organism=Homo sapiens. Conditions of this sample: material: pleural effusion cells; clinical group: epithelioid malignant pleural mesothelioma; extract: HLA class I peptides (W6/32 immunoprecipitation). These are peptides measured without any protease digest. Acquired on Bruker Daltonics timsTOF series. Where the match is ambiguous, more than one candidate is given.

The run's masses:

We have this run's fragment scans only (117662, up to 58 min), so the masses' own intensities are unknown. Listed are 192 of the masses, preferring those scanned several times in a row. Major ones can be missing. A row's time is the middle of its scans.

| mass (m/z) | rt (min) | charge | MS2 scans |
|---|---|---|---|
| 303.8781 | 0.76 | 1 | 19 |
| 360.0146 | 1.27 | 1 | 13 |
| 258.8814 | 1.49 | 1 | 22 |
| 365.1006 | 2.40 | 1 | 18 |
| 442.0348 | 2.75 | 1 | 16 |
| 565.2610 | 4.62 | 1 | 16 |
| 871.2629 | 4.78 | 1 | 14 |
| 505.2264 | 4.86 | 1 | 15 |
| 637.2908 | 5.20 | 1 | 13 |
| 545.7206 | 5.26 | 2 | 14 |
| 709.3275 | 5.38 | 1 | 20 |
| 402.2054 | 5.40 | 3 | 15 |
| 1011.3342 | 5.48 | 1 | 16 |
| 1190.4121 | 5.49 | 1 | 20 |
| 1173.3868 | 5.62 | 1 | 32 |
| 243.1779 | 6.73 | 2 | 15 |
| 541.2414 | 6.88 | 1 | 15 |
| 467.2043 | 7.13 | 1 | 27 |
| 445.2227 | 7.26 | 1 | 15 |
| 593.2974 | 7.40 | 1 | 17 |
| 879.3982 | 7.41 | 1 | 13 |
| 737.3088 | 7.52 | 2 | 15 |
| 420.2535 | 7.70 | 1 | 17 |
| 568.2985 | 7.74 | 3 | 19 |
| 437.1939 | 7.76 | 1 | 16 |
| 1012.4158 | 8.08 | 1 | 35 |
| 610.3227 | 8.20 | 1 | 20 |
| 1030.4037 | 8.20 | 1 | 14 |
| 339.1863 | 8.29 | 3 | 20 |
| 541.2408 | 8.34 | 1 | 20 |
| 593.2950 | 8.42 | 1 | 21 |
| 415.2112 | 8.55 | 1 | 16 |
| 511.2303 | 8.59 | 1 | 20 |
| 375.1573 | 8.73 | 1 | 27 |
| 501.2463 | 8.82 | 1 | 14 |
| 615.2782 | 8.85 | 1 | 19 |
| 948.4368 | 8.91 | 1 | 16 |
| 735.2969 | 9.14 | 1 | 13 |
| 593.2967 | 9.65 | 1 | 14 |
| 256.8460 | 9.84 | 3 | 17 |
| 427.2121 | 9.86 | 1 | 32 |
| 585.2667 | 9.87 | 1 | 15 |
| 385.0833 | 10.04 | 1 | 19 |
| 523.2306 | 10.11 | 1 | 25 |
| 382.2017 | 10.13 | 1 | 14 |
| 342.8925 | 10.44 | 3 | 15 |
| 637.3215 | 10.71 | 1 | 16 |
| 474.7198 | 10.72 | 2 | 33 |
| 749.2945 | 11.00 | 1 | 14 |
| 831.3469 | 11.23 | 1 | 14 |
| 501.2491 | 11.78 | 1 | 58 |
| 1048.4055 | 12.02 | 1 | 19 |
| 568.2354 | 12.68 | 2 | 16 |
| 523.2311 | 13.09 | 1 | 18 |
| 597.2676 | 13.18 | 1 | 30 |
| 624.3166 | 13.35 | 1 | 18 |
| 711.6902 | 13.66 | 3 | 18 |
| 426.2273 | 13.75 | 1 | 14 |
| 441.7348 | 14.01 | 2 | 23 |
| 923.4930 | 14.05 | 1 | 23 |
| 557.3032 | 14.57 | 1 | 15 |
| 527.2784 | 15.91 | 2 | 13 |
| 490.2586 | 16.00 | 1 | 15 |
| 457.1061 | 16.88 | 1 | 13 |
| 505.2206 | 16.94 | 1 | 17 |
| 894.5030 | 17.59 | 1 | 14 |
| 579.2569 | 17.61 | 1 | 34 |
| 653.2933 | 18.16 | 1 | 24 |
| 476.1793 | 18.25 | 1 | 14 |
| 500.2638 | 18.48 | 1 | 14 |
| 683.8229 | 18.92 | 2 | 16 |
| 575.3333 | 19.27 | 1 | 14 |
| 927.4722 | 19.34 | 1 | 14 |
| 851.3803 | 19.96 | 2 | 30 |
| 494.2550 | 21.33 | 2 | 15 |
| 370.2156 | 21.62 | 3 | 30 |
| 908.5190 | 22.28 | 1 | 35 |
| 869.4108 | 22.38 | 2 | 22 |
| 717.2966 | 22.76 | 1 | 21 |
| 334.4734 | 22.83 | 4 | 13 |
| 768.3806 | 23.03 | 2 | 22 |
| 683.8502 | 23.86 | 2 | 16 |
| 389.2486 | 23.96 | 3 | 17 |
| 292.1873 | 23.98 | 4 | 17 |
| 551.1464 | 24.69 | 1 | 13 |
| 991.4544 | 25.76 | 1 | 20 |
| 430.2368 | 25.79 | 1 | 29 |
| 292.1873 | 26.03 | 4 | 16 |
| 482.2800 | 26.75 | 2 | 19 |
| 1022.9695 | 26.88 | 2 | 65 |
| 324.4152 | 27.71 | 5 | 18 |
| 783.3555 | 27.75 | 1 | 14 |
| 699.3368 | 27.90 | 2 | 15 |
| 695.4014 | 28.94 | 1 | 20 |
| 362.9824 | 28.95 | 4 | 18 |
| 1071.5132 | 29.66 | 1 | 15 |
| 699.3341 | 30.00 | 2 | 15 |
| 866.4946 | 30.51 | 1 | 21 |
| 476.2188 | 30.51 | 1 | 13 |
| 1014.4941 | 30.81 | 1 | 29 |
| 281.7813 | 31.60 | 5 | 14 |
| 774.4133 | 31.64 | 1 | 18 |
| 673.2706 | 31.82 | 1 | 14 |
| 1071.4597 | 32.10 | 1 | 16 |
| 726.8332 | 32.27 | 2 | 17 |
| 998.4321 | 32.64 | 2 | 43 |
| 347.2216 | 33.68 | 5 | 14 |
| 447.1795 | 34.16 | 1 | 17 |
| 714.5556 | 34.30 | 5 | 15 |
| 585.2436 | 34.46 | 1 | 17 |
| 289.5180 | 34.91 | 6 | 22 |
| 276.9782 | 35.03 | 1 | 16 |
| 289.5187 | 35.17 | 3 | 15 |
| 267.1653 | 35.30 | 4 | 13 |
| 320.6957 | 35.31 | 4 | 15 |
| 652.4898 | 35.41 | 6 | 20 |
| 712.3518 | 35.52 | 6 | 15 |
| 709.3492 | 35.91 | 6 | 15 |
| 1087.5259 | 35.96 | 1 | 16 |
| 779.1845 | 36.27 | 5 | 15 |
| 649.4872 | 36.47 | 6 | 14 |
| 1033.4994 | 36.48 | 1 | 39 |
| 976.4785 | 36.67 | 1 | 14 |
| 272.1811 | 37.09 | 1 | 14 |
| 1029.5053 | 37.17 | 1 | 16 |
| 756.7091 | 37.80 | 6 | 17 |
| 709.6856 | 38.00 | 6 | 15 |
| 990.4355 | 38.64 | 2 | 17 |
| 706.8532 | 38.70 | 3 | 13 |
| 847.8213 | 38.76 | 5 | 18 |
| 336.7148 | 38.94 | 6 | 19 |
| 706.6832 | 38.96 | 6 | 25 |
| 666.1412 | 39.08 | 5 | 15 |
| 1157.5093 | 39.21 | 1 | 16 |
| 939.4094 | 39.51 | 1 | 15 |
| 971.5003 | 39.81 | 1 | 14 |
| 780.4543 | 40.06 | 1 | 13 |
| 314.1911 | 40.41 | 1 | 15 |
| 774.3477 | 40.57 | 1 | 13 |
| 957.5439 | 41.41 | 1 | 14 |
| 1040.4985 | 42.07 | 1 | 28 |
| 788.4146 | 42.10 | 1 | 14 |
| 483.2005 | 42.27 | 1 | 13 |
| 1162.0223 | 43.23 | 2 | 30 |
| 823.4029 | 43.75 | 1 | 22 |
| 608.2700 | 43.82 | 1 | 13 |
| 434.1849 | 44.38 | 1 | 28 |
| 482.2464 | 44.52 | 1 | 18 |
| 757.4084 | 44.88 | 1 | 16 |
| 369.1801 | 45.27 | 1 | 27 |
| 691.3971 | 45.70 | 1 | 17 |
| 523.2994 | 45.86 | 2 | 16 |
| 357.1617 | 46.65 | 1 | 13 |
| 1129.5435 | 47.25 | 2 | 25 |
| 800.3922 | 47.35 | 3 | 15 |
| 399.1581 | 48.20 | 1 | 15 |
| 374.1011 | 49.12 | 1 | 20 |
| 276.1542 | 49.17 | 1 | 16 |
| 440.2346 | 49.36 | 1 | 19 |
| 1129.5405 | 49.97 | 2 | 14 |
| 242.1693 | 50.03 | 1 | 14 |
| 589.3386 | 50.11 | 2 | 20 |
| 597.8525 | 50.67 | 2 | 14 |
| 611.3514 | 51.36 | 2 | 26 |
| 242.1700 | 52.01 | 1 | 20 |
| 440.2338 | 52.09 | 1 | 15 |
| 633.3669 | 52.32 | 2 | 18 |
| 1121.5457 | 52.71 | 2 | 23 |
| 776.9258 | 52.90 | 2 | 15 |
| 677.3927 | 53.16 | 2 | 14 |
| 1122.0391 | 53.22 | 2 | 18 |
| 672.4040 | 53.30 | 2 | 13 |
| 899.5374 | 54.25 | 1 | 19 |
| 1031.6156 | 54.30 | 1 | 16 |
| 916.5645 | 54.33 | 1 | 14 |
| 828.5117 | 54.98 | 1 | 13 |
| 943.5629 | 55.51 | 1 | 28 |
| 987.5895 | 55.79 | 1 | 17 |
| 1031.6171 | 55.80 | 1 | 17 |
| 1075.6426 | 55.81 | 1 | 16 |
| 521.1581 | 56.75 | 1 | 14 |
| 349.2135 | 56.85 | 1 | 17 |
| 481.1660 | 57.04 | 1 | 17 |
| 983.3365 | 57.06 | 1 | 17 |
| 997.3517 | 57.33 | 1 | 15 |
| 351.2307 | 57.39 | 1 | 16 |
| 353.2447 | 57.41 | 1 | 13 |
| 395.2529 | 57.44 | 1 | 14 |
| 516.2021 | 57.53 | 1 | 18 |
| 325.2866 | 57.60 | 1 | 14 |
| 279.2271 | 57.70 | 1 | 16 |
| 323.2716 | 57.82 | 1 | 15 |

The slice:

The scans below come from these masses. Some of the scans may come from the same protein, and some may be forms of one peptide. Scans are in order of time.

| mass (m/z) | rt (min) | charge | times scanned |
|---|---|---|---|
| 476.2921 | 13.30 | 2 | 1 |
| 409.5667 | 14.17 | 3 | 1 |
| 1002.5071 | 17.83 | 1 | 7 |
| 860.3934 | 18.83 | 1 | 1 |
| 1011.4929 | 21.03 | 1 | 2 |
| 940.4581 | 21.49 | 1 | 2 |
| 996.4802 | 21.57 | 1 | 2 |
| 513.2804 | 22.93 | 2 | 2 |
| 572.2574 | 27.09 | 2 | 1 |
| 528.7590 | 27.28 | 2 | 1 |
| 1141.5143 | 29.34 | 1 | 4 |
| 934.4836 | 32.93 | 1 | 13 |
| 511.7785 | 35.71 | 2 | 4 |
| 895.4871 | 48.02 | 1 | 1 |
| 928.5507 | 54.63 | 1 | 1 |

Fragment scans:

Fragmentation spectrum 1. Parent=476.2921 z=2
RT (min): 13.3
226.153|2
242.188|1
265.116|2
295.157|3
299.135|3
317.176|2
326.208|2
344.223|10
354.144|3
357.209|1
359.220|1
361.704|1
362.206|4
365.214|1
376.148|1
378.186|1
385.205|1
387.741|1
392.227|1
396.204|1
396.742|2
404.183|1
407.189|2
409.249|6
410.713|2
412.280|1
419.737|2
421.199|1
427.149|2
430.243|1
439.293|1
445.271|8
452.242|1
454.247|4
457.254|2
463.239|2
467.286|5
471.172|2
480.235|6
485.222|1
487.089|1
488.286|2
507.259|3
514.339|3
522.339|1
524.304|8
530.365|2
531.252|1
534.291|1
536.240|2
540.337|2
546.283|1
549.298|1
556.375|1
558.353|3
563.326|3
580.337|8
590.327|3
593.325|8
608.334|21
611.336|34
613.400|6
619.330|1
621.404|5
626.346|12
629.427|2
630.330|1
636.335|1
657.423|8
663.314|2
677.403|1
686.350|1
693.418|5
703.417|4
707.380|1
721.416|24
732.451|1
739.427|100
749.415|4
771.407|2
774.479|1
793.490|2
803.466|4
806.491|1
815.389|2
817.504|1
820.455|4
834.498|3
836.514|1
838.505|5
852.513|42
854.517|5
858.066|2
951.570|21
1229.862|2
Plausible peptides:
1) VLKSKTYL	99%
Source protein: DNA polymerase delta subunit 3 (POLD3, Q15054)
Ions assigned:
y2: 295.157
y3: 396.204
y4: 524.304
y5: 611.336
y6: 739.427
y7: 852.513
b5: 556.375
b6: 657.423
y5-H2O: 593.325
y6-H2O: 721.416
y6-NH3^2+: 361.704
y7-H2O: 834.498
b7-NH3: 803.466
a6: 629.427
parent-H2O^2+: 467.286
parent: 951.570
LK internal: 242.188
TY internal: 265.116
SKT internal: 317.176
KSK internal: 344.223
KSKT internal: 445.271
SKTY internal: 480.235

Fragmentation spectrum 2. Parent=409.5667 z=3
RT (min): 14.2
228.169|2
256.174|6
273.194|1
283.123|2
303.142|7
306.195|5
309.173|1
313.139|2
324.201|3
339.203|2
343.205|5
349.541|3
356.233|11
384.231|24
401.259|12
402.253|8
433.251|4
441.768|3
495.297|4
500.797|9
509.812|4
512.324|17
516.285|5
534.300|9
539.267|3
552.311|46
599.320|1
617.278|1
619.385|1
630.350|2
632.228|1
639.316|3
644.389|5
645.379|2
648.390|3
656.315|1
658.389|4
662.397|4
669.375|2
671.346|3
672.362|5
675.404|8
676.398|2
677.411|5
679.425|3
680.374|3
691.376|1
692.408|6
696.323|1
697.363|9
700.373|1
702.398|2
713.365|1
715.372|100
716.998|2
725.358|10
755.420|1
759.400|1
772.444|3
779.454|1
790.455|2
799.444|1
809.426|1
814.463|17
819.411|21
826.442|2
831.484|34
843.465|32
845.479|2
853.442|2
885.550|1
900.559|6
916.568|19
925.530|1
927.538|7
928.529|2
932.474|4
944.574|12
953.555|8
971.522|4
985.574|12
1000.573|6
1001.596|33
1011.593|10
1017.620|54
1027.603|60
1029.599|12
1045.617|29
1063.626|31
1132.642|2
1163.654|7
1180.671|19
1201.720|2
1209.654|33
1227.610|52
Plausible peptides:
1) RVQKYRITY	99%
Source protein: Collagen alpha-1(XII) chain (COL12A1, Q99715)
Ions assigned:
y2: 283.123
y4: 552.311
y5: 715.372
y6: 843.465
y7: 971.522
b2: 256.174
b3: 384.231
b4: 512.324
b6: 831.484
b7: 944.574
b8: 1045.617
y4-H2O: 534.300
y5-H2O: 697.363
y6-NH3: 826.442
b4-NH3: 495.297
b6-NH3: 814.463
b7-NH3: 927.538
b8-H2O: 1027.603
a3: 356.233
a7: 916.568
a8: 1017.620
YRI internal: 433.251
b7-NH3 isotope: 928.529

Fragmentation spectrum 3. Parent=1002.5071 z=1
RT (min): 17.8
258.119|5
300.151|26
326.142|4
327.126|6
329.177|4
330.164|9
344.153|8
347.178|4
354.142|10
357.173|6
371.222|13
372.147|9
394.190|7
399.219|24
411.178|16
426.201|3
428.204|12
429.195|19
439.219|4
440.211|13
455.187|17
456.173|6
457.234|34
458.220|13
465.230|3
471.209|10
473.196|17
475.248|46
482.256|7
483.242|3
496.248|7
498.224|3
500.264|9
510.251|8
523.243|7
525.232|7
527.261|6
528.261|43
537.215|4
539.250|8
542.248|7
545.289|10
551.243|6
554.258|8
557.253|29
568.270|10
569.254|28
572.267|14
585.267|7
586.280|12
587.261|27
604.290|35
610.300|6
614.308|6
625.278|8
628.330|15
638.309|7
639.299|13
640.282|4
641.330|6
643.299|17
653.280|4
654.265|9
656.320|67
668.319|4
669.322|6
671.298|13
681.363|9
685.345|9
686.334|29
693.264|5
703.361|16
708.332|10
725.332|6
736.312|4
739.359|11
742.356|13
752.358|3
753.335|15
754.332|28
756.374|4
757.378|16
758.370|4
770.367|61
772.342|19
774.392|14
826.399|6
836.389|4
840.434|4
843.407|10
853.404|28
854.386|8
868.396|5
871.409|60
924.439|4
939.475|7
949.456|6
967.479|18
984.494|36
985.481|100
Plausible peptides:
1) VEAVEQNTL	99%
Source protein: SH3 domain-binding glutamic acid-rich-like protein 3 (SH3BGRL3, Q9H299)
Ions assigned:
y4: 475.248
y5: 604.290
y6: 703.361
y7: 774.392
b3: 300.151
b4: 399.219
b5: 528.261
b6: 656.320
b7: 770.367
b8: 871.409
y3-H2O: 329.177
y4-H2O: 457.234
y4-NH3: 458.220
y5-H2O: 586.280
y5-NH3: 587.261
y6-H2O: 685.345
y6-NH3: 686.334
y7-H2O: 756.374
y7-NH3: 757.378
b5-H2O: 510.251
b6-H2O: 638.309
b6-NH3: 639.299
b7-H2O: 752.358
b7-NH3: 753.335
b8-H2O: 853.404
b8-NH3: 854.386
a4: 371.222
a5: 500.264
a6: 628.330
a8: 843.407
parent-H2O: 984.494
parent-NH3: 985.481
QNT-H2O internal: 326.142
QNT internal: 344.153
EQN-H2O internal: 354.142
VEQ internal: 357.173
EQN internal: 372.147
AVEQ internal: 428.204
EAVE internal: 429.195
VEQN internal: 471.209
EQNT internal: 473.196
y7-NH3 isotope: 758.370

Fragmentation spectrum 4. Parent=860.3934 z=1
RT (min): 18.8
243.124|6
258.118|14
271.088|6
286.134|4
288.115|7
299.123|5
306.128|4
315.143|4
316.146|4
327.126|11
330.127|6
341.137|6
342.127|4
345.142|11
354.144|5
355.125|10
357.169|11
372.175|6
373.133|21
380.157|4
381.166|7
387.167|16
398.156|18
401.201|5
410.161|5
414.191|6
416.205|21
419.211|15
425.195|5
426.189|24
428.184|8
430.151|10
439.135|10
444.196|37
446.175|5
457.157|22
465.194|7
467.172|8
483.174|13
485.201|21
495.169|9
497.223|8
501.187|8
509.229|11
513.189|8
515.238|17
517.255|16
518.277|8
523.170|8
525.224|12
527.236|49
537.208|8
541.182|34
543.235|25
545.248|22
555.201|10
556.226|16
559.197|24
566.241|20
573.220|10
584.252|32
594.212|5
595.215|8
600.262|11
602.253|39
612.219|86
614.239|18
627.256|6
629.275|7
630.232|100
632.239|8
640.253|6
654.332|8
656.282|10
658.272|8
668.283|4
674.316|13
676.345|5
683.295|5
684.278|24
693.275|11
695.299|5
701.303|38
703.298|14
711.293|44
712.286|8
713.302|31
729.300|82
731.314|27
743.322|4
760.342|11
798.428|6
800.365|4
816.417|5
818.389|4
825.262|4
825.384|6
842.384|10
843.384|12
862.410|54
Plausible peptides:
1) GEGEGEAVL	80%
2) DAADQEVI	15%
Another sequence also explains some of the peaks.
Source protein: Splicing factor Cactin (CACTIN, Q8WUQ7), if the peptide is right
Ions assigned, assuming the first:
b4: 373.133
b5: 430.151
b6: 559.197
b7: 630.232
b8: 729.300
b4-H2O: 355.125
b6-H2O: 541.182
b7-H2O: 612.219
b8-H2O: 711.293
a4: 345.142
a8: 701.303
parent-H2O: 842.384
GEAV internal: 357.169
b8-H2O isotope: 712.286

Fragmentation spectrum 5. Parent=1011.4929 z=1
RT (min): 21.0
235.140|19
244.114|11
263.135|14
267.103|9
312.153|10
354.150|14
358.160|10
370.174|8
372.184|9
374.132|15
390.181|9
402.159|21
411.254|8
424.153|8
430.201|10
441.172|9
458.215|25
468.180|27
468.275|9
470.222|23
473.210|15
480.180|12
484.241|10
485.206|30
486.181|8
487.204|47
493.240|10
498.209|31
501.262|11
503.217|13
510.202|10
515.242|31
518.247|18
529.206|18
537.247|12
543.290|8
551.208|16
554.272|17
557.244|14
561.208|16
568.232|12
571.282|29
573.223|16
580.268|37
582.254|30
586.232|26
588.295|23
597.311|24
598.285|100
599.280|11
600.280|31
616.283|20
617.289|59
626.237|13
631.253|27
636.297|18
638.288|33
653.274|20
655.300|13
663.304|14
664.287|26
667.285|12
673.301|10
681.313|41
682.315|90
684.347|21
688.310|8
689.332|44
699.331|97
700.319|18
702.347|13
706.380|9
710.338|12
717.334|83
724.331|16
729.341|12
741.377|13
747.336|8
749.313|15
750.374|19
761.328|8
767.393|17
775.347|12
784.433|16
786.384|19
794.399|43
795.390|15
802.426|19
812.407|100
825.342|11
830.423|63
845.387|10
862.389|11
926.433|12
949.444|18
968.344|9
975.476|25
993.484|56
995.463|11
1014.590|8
Plausible peptides:
1) LTDQGTTLY	99%
Source protein: Collagen alpha-1(XII) chain (COL12A1, Q99715)
Ions assigned:
y5: 554.272
y6: 682.315
b4: 458.215
b5: 515.242
b6: 616.283
b7: 717.334
b8: 830.423
b5-NH3: 498.209
b6-H2O: 598.285
b6-NH3: 599.280
b7-H2O: 699.331
b7-NH3: 700.319
b8-H2O: 812.407
a6: 588.295
a7: 689.332
a8: 802.426
parent-H2O: 993.484
TDQG internal: 402.159

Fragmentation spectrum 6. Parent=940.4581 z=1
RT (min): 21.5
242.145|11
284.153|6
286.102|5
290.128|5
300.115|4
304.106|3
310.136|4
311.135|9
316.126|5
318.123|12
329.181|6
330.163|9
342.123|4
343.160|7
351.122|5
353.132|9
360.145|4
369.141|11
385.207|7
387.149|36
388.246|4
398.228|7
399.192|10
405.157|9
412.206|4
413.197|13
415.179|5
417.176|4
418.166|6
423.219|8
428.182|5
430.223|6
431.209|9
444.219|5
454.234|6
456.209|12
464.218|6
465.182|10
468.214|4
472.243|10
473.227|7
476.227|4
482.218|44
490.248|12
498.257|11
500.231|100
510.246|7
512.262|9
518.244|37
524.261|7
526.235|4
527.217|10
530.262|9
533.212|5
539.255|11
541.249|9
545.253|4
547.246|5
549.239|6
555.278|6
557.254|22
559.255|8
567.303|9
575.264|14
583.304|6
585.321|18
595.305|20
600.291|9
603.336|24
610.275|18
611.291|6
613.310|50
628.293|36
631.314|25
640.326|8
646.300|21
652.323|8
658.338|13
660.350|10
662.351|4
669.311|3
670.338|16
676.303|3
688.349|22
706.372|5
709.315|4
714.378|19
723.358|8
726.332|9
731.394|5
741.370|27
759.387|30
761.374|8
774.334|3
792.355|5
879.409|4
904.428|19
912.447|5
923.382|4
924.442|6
Plausible peptides:
1) ITDTSIGAY	98%
Source protein: Collagen alpha-1(XII) chain (COL12A1, Q99715)
Ions assigned:
y3: 310.136
y4: 423.219
y5: 510.246
y6: 611.291
y7: 726.332
b3: 330.163
b4: 431.209
b5: 518.244
b6: 631.314
b7: 688.349
b8: 759.387
b4-H2O: 413.197
b5-H2O: 500.231
b6-H2O: 613.310
b7-H2O: 670.338
b8-H2O: 741.370
a5: 490.248
a6: 603.336
a7: 660.350
a8: 731.394
IGA internal: 242.145
DTS-H2O internal: 286.102
TDT-H2O internal: 300.115
DTS internal: 304.106
TDT internal: 318.123
SIGA internal: 329.181
TDTS internal: 405.157

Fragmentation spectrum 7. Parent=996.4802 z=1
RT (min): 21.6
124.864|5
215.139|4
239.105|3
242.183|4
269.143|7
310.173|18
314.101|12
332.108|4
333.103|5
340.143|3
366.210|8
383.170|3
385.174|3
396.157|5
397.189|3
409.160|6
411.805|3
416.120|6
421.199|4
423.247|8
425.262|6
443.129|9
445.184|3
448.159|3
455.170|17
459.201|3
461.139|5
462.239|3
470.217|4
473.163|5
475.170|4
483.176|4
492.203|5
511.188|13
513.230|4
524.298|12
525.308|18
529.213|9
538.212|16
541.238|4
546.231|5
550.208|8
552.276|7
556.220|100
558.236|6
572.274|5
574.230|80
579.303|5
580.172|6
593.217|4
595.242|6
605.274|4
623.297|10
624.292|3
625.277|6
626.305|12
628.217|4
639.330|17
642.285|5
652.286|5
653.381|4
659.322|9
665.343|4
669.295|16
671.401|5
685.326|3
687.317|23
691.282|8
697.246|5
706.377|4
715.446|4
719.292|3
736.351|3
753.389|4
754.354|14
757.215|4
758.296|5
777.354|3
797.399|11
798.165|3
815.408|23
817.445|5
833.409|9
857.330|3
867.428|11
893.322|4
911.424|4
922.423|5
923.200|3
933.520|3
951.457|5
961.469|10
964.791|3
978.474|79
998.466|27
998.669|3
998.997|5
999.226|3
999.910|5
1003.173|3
Plausible peptides:
1) ELDDTLKY	99%
Source protein: Serine/threonine-protein phosphatase 2A catalytic subunit alpha isoform (PPP2CA, P67775) (or a close relative)
Ions assigned:
y2: 310.173
y4: 524.298
y5: 639.330
y6: 754.354
y7: 867.428
b5: 574.230
b6: 687.317
b7: 815.408
y6-H2O: 736.351
b4-H2O: 455.170
b5-H2O: 556.220
b6-H2O: 669.295
b7-H2O: 797.399
a2: 215.139
a5: 546.231
a6: 659.322
parent-H2O: 978.474
LK internal: 242.183
DDT internal: 332.108
LDDT internal: 445.184

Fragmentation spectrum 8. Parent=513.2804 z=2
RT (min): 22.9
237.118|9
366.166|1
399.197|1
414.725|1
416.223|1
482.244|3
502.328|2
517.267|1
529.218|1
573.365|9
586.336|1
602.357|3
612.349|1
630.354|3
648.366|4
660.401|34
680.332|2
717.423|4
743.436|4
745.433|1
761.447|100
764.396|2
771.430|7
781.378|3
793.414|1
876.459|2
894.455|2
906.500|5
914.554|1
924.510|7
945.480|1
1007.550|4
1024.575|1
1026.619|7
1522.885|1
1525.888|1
Plausible peptides:
1) TYTSARTLL	99%
Source protein: DNA replication licensing factor MCM7 (MCM7, P33993)
Ions assigned:
y4: 502.328
y5: 573.365
y6: 660.401
y7: 761.447
y8: 924.510
b3: 366.166
b6: 680.332
b7: 781.378
b8: 894.455
y7-H2O: 743.436
y8-H2O: 906.500
b8-H2O: 876.459
a2: 237.118
TSAR internal: 416.223

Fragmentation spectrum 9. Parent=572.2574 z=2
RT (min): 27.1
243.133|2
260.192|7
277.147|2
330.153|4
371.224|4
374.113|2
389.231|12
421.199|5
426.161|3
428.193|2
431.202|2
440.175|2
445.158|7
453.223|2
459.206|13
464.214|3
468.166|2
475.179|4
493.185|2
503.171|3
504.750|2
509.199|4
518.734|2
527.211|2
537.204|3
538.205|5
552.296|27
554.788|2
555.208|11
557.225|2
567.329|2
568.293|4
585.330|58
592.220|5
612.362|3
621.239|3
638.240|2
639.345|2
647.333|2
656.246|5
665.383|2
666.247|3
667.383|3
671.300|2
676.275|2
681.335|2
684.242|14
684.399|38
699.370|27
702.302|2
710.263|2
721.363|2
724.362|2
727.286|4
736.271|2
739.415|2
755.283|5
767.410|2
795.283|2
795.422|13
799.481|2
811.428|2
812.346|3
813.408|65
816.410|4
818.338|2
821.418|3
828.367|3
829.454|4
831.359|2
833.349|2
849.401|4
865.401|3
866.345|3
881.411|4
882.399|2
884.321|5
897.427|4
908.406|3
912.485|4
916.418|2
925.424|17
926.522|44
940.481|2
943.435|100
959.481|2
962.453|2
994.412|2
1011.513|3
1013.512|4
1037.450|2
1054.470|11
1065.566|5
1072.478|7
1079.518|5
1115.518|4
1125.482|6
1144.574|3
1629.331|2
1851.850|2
Plausible peptides:
1) AEEDFYEKL	99%
Source protein: DNA replication licensing factor MCM7 (MCM7, P33993)
Ions assigned:
y2: 260.192
y3: 389.231
y4: 552.296
y5: 699.370
y7: 943.435
y8: 1072.478
b4: 445.158
b5: 592.220
b6: 755.283
b7: 884.321
y3-H2O: 371.224
y7-H2O: 925.424
y8-H2O: 1054.470
b8-H2O: 994.412
a6: 727.286
EED internal: 374.113
YEK internal: 421.199
DFY internal: 426.161
FYE internal: 440.175
EDFY internal: 555.208
Likely co-fragmented peptide: SEIEVPREAL, charge 2, m/z 571.80; its peaks: b4 459.206, y5 585.330, y6 684.399, b7 811.428, y8 926.522, b9 1011.513

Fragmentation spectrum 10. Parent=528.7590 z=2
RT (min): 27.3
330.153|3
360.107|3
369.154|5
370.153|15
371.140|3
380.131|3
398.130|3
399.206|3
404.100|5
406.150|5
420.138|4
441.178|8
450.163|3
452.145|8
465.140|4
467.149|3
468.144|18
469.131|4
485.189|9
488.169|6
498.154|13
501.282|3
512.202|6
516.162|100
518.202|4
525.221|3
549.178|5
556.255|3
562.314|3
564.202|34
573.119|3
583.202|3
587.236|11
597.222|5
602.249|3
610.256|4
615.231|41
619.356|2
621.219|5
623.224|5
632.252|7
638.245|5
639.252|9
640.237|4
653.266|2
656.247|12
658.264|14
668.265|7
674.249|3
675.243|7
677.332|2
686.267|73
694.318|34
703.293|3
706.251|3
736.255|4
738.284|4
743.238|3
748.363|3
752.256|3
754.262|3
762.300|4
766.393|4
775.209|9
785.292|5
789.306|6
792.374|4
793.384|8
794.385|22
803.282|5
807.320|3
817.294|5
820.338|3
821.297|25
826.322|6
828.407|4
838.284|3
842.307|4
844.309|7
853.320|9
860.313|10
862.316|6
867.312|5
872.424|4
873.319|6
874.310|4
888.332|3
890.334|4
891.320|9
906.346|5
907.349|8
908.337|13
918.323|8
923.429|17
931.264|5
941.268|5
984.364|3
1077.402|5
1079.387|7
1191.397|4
Plausible peptides: unassigned

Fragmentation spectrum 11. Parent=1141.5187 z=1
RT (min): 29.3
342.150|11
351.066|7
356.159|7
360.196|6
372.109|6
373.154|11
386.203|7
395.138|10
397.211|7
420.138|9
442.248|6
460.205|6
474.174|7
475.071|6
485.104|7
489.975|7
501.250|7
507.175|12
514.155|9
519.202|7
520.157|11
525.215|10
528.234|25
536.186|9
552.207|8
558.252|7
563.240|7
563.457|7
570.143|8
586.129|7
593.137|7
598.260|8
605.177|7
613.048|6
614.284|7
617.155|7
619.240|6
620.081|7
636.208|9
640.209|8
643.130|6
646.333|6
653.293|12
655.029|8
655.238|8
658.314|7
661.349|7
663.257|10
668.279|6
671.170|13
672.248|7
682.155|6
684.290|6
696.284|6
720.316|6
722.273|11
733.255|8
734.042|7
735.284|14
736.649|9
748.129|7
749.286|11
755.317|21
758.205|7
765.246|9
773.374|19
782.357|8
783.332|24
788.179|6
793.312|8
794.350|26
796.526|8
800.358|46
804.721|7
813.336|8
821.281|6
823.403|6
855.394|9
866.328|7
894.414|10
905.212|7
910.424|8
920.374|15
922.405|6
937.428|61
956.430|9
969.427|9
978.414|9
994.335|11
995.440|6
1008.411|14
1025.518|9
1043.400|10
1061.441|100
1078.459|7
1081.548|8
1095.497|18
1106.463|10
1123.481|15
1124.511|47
Plausible peptides:
1) ATNVNNWHW	99%
Source protein: Activator of 90 kDa heat shock protein ATPase homolog 1 (AHSA1, O95433)
Ions assigned:
y2: 342.150
y3: 528.234
y6: 855.394
y7: 969.427
b4: 386.203
b6: 614.284
b7: 800.358
b8: 937.428
b7-H2O: 782.357
b7-NH3: 783.332
b8-NH3: 920.374
parent-H2O: 1123.481
parent-NH3: 1124.511

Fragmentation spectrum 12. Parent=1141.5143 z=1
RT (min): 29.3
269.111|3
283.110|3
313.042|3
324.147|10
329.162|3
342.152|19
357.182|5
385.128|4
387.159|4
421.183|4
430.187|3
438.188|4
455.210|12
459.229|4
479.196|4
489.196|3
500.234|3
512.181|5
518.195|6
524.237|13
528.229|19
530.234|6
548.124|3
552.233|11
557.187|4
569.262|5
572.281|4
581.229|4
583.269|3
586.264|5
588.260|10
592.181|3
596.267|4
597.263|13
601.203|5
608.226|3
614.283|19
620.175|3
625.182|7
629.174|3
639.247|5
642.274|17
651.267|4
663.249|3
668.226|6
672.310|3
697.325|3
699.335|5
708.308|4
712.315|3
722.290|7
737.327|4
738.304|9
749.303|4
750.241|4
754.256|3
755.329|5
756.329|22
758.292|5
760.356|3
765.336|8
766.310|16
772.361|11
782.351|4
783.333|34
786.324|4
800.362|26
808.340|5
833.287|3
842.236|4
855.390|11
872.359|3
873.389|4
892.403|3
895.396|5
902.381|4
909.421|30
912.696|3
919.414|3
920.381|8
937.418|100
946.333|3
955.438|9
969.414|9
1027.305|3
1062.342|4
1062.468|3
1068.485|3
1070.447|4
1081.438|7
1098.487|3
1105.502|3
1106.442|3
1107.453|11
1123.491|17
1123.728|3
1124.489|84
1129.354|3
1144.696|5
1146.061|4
Same precursor as scan 11 and at about the same time. The peaks in common include that scan's b6, b7, b8, y2, y3, y6 and y7.
Plausible peptides:
1) ATNVNNWHW	99%
Source protein: Activator of 90 kDa heat shock protein ATPase homolog 1 (AHSA1, O95433)
Ions assigned:
y2: 342.152
y3: 528.229
y4: 642.274
y5: 756.329
y6: 855.390
y7: 969.414
y8: 1070.447
b5: 500.234
b6: 614.283
b7: 800.362
b8: 937.418
y2-H2O: 324.147
b6-H2O: 596.267
b6-NH3: 597.263
b7-H2O: 782.351
b7-NH3: 783.333
b8-H2O: 919.414
b8-NH3: 920.381
a7: 772.361
a8: 909.421
parent-H2O: 1123.491
parent-NH3: 1124.489
NWH internal: 438.188
NNWH internal: 552.233

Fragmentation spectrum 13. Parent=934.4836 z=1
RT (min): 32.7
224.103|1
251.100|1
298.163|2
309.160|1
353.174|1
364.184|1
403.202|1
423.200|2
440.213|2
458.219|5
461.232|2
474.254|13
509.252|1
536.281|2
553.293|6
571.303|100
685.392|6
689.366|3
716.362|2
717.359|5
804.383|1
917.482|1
Plausible peptides:
1) SYLPGVGEL	55%
2) SYIPLVEN	35%
Another sequence also explains some of the peaks.
Source protein: Dynein regulatory complex subunit 3 (DRC3, Q9H069), if the peptide is right
Ions assigned, assuming the first:
y5: 474.254
y6: 571.303
b2: 251.100
b3: 364.184
b4: 461.232
y6-H2O: 553.293
PGVGE internal: 440.213

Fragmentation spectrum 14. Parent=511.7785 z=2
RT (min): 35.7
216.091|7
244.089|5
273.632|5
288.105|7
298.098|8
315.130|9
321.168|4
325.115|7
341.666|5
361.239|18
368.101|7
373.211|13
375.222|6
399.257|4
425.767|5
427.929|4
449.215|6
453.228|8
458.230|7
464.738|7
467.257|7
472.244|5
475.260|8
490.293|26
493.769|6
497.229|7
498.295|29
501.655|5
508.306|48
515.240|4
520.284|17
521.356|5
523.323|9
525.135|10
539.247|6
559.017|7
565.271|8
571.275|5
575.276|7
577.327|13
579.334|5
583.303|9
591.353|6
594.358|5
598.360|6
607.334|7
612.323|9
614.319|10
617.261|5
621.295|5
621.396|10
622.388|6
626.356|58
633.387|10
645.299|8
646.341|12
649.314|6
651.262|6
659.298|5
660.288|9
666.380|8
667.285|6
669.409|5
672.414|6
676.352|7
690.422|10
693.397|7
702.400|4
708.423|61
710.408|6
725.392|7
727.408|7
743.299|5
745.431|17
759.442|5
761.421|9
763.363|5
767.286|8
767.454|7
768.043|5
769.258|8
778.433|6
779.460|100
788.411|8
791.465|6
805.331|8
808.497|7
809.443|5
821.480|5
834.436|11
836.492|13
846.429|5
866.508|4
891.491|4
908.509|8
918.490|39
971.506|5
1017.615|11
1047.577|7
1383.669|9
Plausible peptides:
1) NEASIFTKL	99%
Source protein: Nuclear receptor subfamily 1 group D member 2 (NR1D2, Q14995)
Ions assigned:
y3: 361.239
y4: 508.306
y5: 621.396
y6: 708.423
y7: 779.460
y8: 908.509
b2: 244.089
b3: 315.130
b5: 515.240
b7: 763.363
b8: 891.491
y4-H2O: 490.293
y6-H2O: 690.422
y7-H2O: 761.421
b3-NH3: 298.098
b5-H2O: 497.229
b6-NH3: 645.299
a2: 216.091

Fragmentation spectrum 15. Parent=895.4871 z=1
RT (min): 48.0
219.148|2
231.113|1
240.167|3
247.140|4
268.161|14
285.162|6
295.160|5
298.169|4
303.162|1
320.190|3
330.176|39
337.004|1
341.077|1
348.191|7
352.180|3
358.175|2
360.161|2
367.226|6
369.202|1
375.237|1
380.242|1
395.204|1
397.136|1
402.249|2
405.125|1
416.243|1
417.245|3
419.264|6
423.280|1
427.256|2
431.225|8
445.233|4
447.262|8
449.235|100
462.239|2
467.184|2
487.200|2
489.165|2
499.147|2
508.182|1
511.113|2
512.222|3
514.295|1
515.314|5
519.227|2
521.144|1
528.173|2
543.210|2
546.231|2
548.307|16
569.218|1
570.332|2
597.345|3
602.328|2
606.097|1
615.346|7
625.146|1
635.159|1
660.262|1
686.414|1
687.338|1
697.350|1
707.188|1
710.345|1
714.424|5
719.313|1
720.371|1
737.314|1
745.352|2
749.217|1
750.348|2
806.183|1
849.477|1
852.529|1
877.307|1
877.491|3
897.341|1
Plausible peptides:
1) VTFVPGLY	99%
Source protein: DNA topoisomerase 2-alpha (TOP2A, P11388) (or a close relative)
Ions assigned:
y2: 295.160
y3: 352.180
y4: 449.235
y5: 548.307
b3: 348.191
b4: 447.262
b7: 714.424
y4-H2O: 431.225
a3: 320.190
a4: 419.264
a7: 686.414
parent-H2O: 877.491
FV-CO internal: 219.148
FV internal: 247.140
PGL internal: 268.161

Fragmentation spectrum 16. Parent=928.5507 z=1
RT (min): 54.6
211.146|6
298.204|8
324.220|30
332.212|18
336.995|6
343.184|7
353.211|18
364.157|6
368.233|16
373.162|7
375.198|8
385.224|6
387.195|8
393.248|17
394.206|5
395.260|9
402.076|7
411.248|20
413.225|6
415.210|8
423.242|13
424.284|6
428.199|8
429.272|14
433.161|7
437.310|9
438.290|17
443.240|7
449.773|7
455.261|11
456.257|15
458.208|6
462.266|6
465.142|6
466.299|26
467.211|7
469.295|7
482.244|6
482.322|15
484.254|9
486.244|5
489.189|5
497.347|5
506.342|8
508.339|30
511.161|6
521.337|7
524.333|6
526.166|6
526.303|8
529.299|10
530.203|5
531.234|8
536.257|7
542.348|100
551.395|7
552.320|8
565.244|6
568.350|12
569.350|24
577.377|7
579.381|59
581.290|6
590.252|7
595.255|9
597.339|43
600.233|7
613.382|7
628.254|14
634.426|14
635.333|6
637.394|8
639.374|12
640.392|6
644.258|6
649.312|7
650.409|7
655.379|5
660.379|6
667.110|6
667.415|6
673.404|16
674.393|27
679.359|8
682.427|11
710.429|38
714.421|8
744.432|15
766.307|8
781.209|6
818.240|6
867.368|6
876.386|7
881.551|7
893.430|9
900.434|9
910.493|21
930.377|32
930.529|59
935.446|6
Plausible peptides:
1) IAAMPLISL	95%
Source protein: ATP-binding cassette sub-family D member 3 (ABCD3, P28288)
Ions assigned:
y3: 332.212
y5: 542.348
y6: 673.404
y7: 744.432
b4: 387.195
b5: 484.254
b6: 597.339
b7: 710.429
y5-H2O: 524.333
y6-H2O: 655.379
a5: 456.257
a6: 569.350
a7: 682.427
PLI internal: 324.220
AMPL internal: 413.225
MPLI internal: 455.261

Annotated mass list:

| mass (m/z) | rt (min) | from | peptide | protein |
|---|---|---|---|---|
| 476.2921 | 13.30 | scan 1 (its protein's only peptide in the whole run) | VLKSKTYL | POLD3 (rests on one peptide) |
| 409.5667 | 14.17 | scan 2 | RVQKYRITY | COL12A1 |
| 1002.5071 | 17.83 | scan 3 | VEAVEQNTL | SH3BGRL3 |
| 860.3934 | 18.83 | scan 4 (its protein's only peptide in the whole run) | GEGEGEAVL (uncertain) | CACTIN, if the peptide is right (rests on one peptide) |
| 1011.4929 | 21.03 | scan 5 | LTDQGTTLY | COL12A1 |
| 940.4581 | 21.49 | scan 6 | ITDTSIGAY | COL12A1 |
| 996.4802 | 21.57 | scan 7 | ELDDTLKY | PPP2CA (or a close relative) |
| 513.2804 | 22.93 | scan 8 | TYTSARTLL | MCM7 |
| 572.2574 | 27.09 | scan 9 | AEEDFYEKL | MCM7 |
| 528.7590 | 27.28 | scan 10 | no label | - |
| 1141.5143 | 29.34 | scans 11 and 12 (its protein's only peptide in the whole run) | ATNVNNWHW | AHSA1 (rests on one peptide) |
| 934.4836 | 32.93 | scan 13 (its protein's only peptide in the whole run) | SYLPGVGEL (uncertain) | DRC3, if the peptide is right (rests on one peptide) |
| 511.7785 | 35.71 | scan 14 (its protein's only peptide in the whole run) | NEASIFTKL | NR1D2 (rests on one peptide) |
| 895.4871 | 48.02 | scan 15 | VTFVPGLY | TOP2A (or a close relative) |
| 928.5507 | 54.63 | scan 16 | IAAMPLISL | ABCD3 |

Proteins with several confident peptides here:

- Scans 2, 5 and 6: 3 peptides of Collagen alpha-1(XII) chain (COL12A1, Q99715). These scans cover residues 916-924, 1779-1787 and 2196-2204 of its 3063 residues.
- Scans 8 and 9: 2 peptides of DNA replication licensing factor MCM7 (MCM7, P33993). These scans cover residues 328-336 and 599-607 of its 719 residues.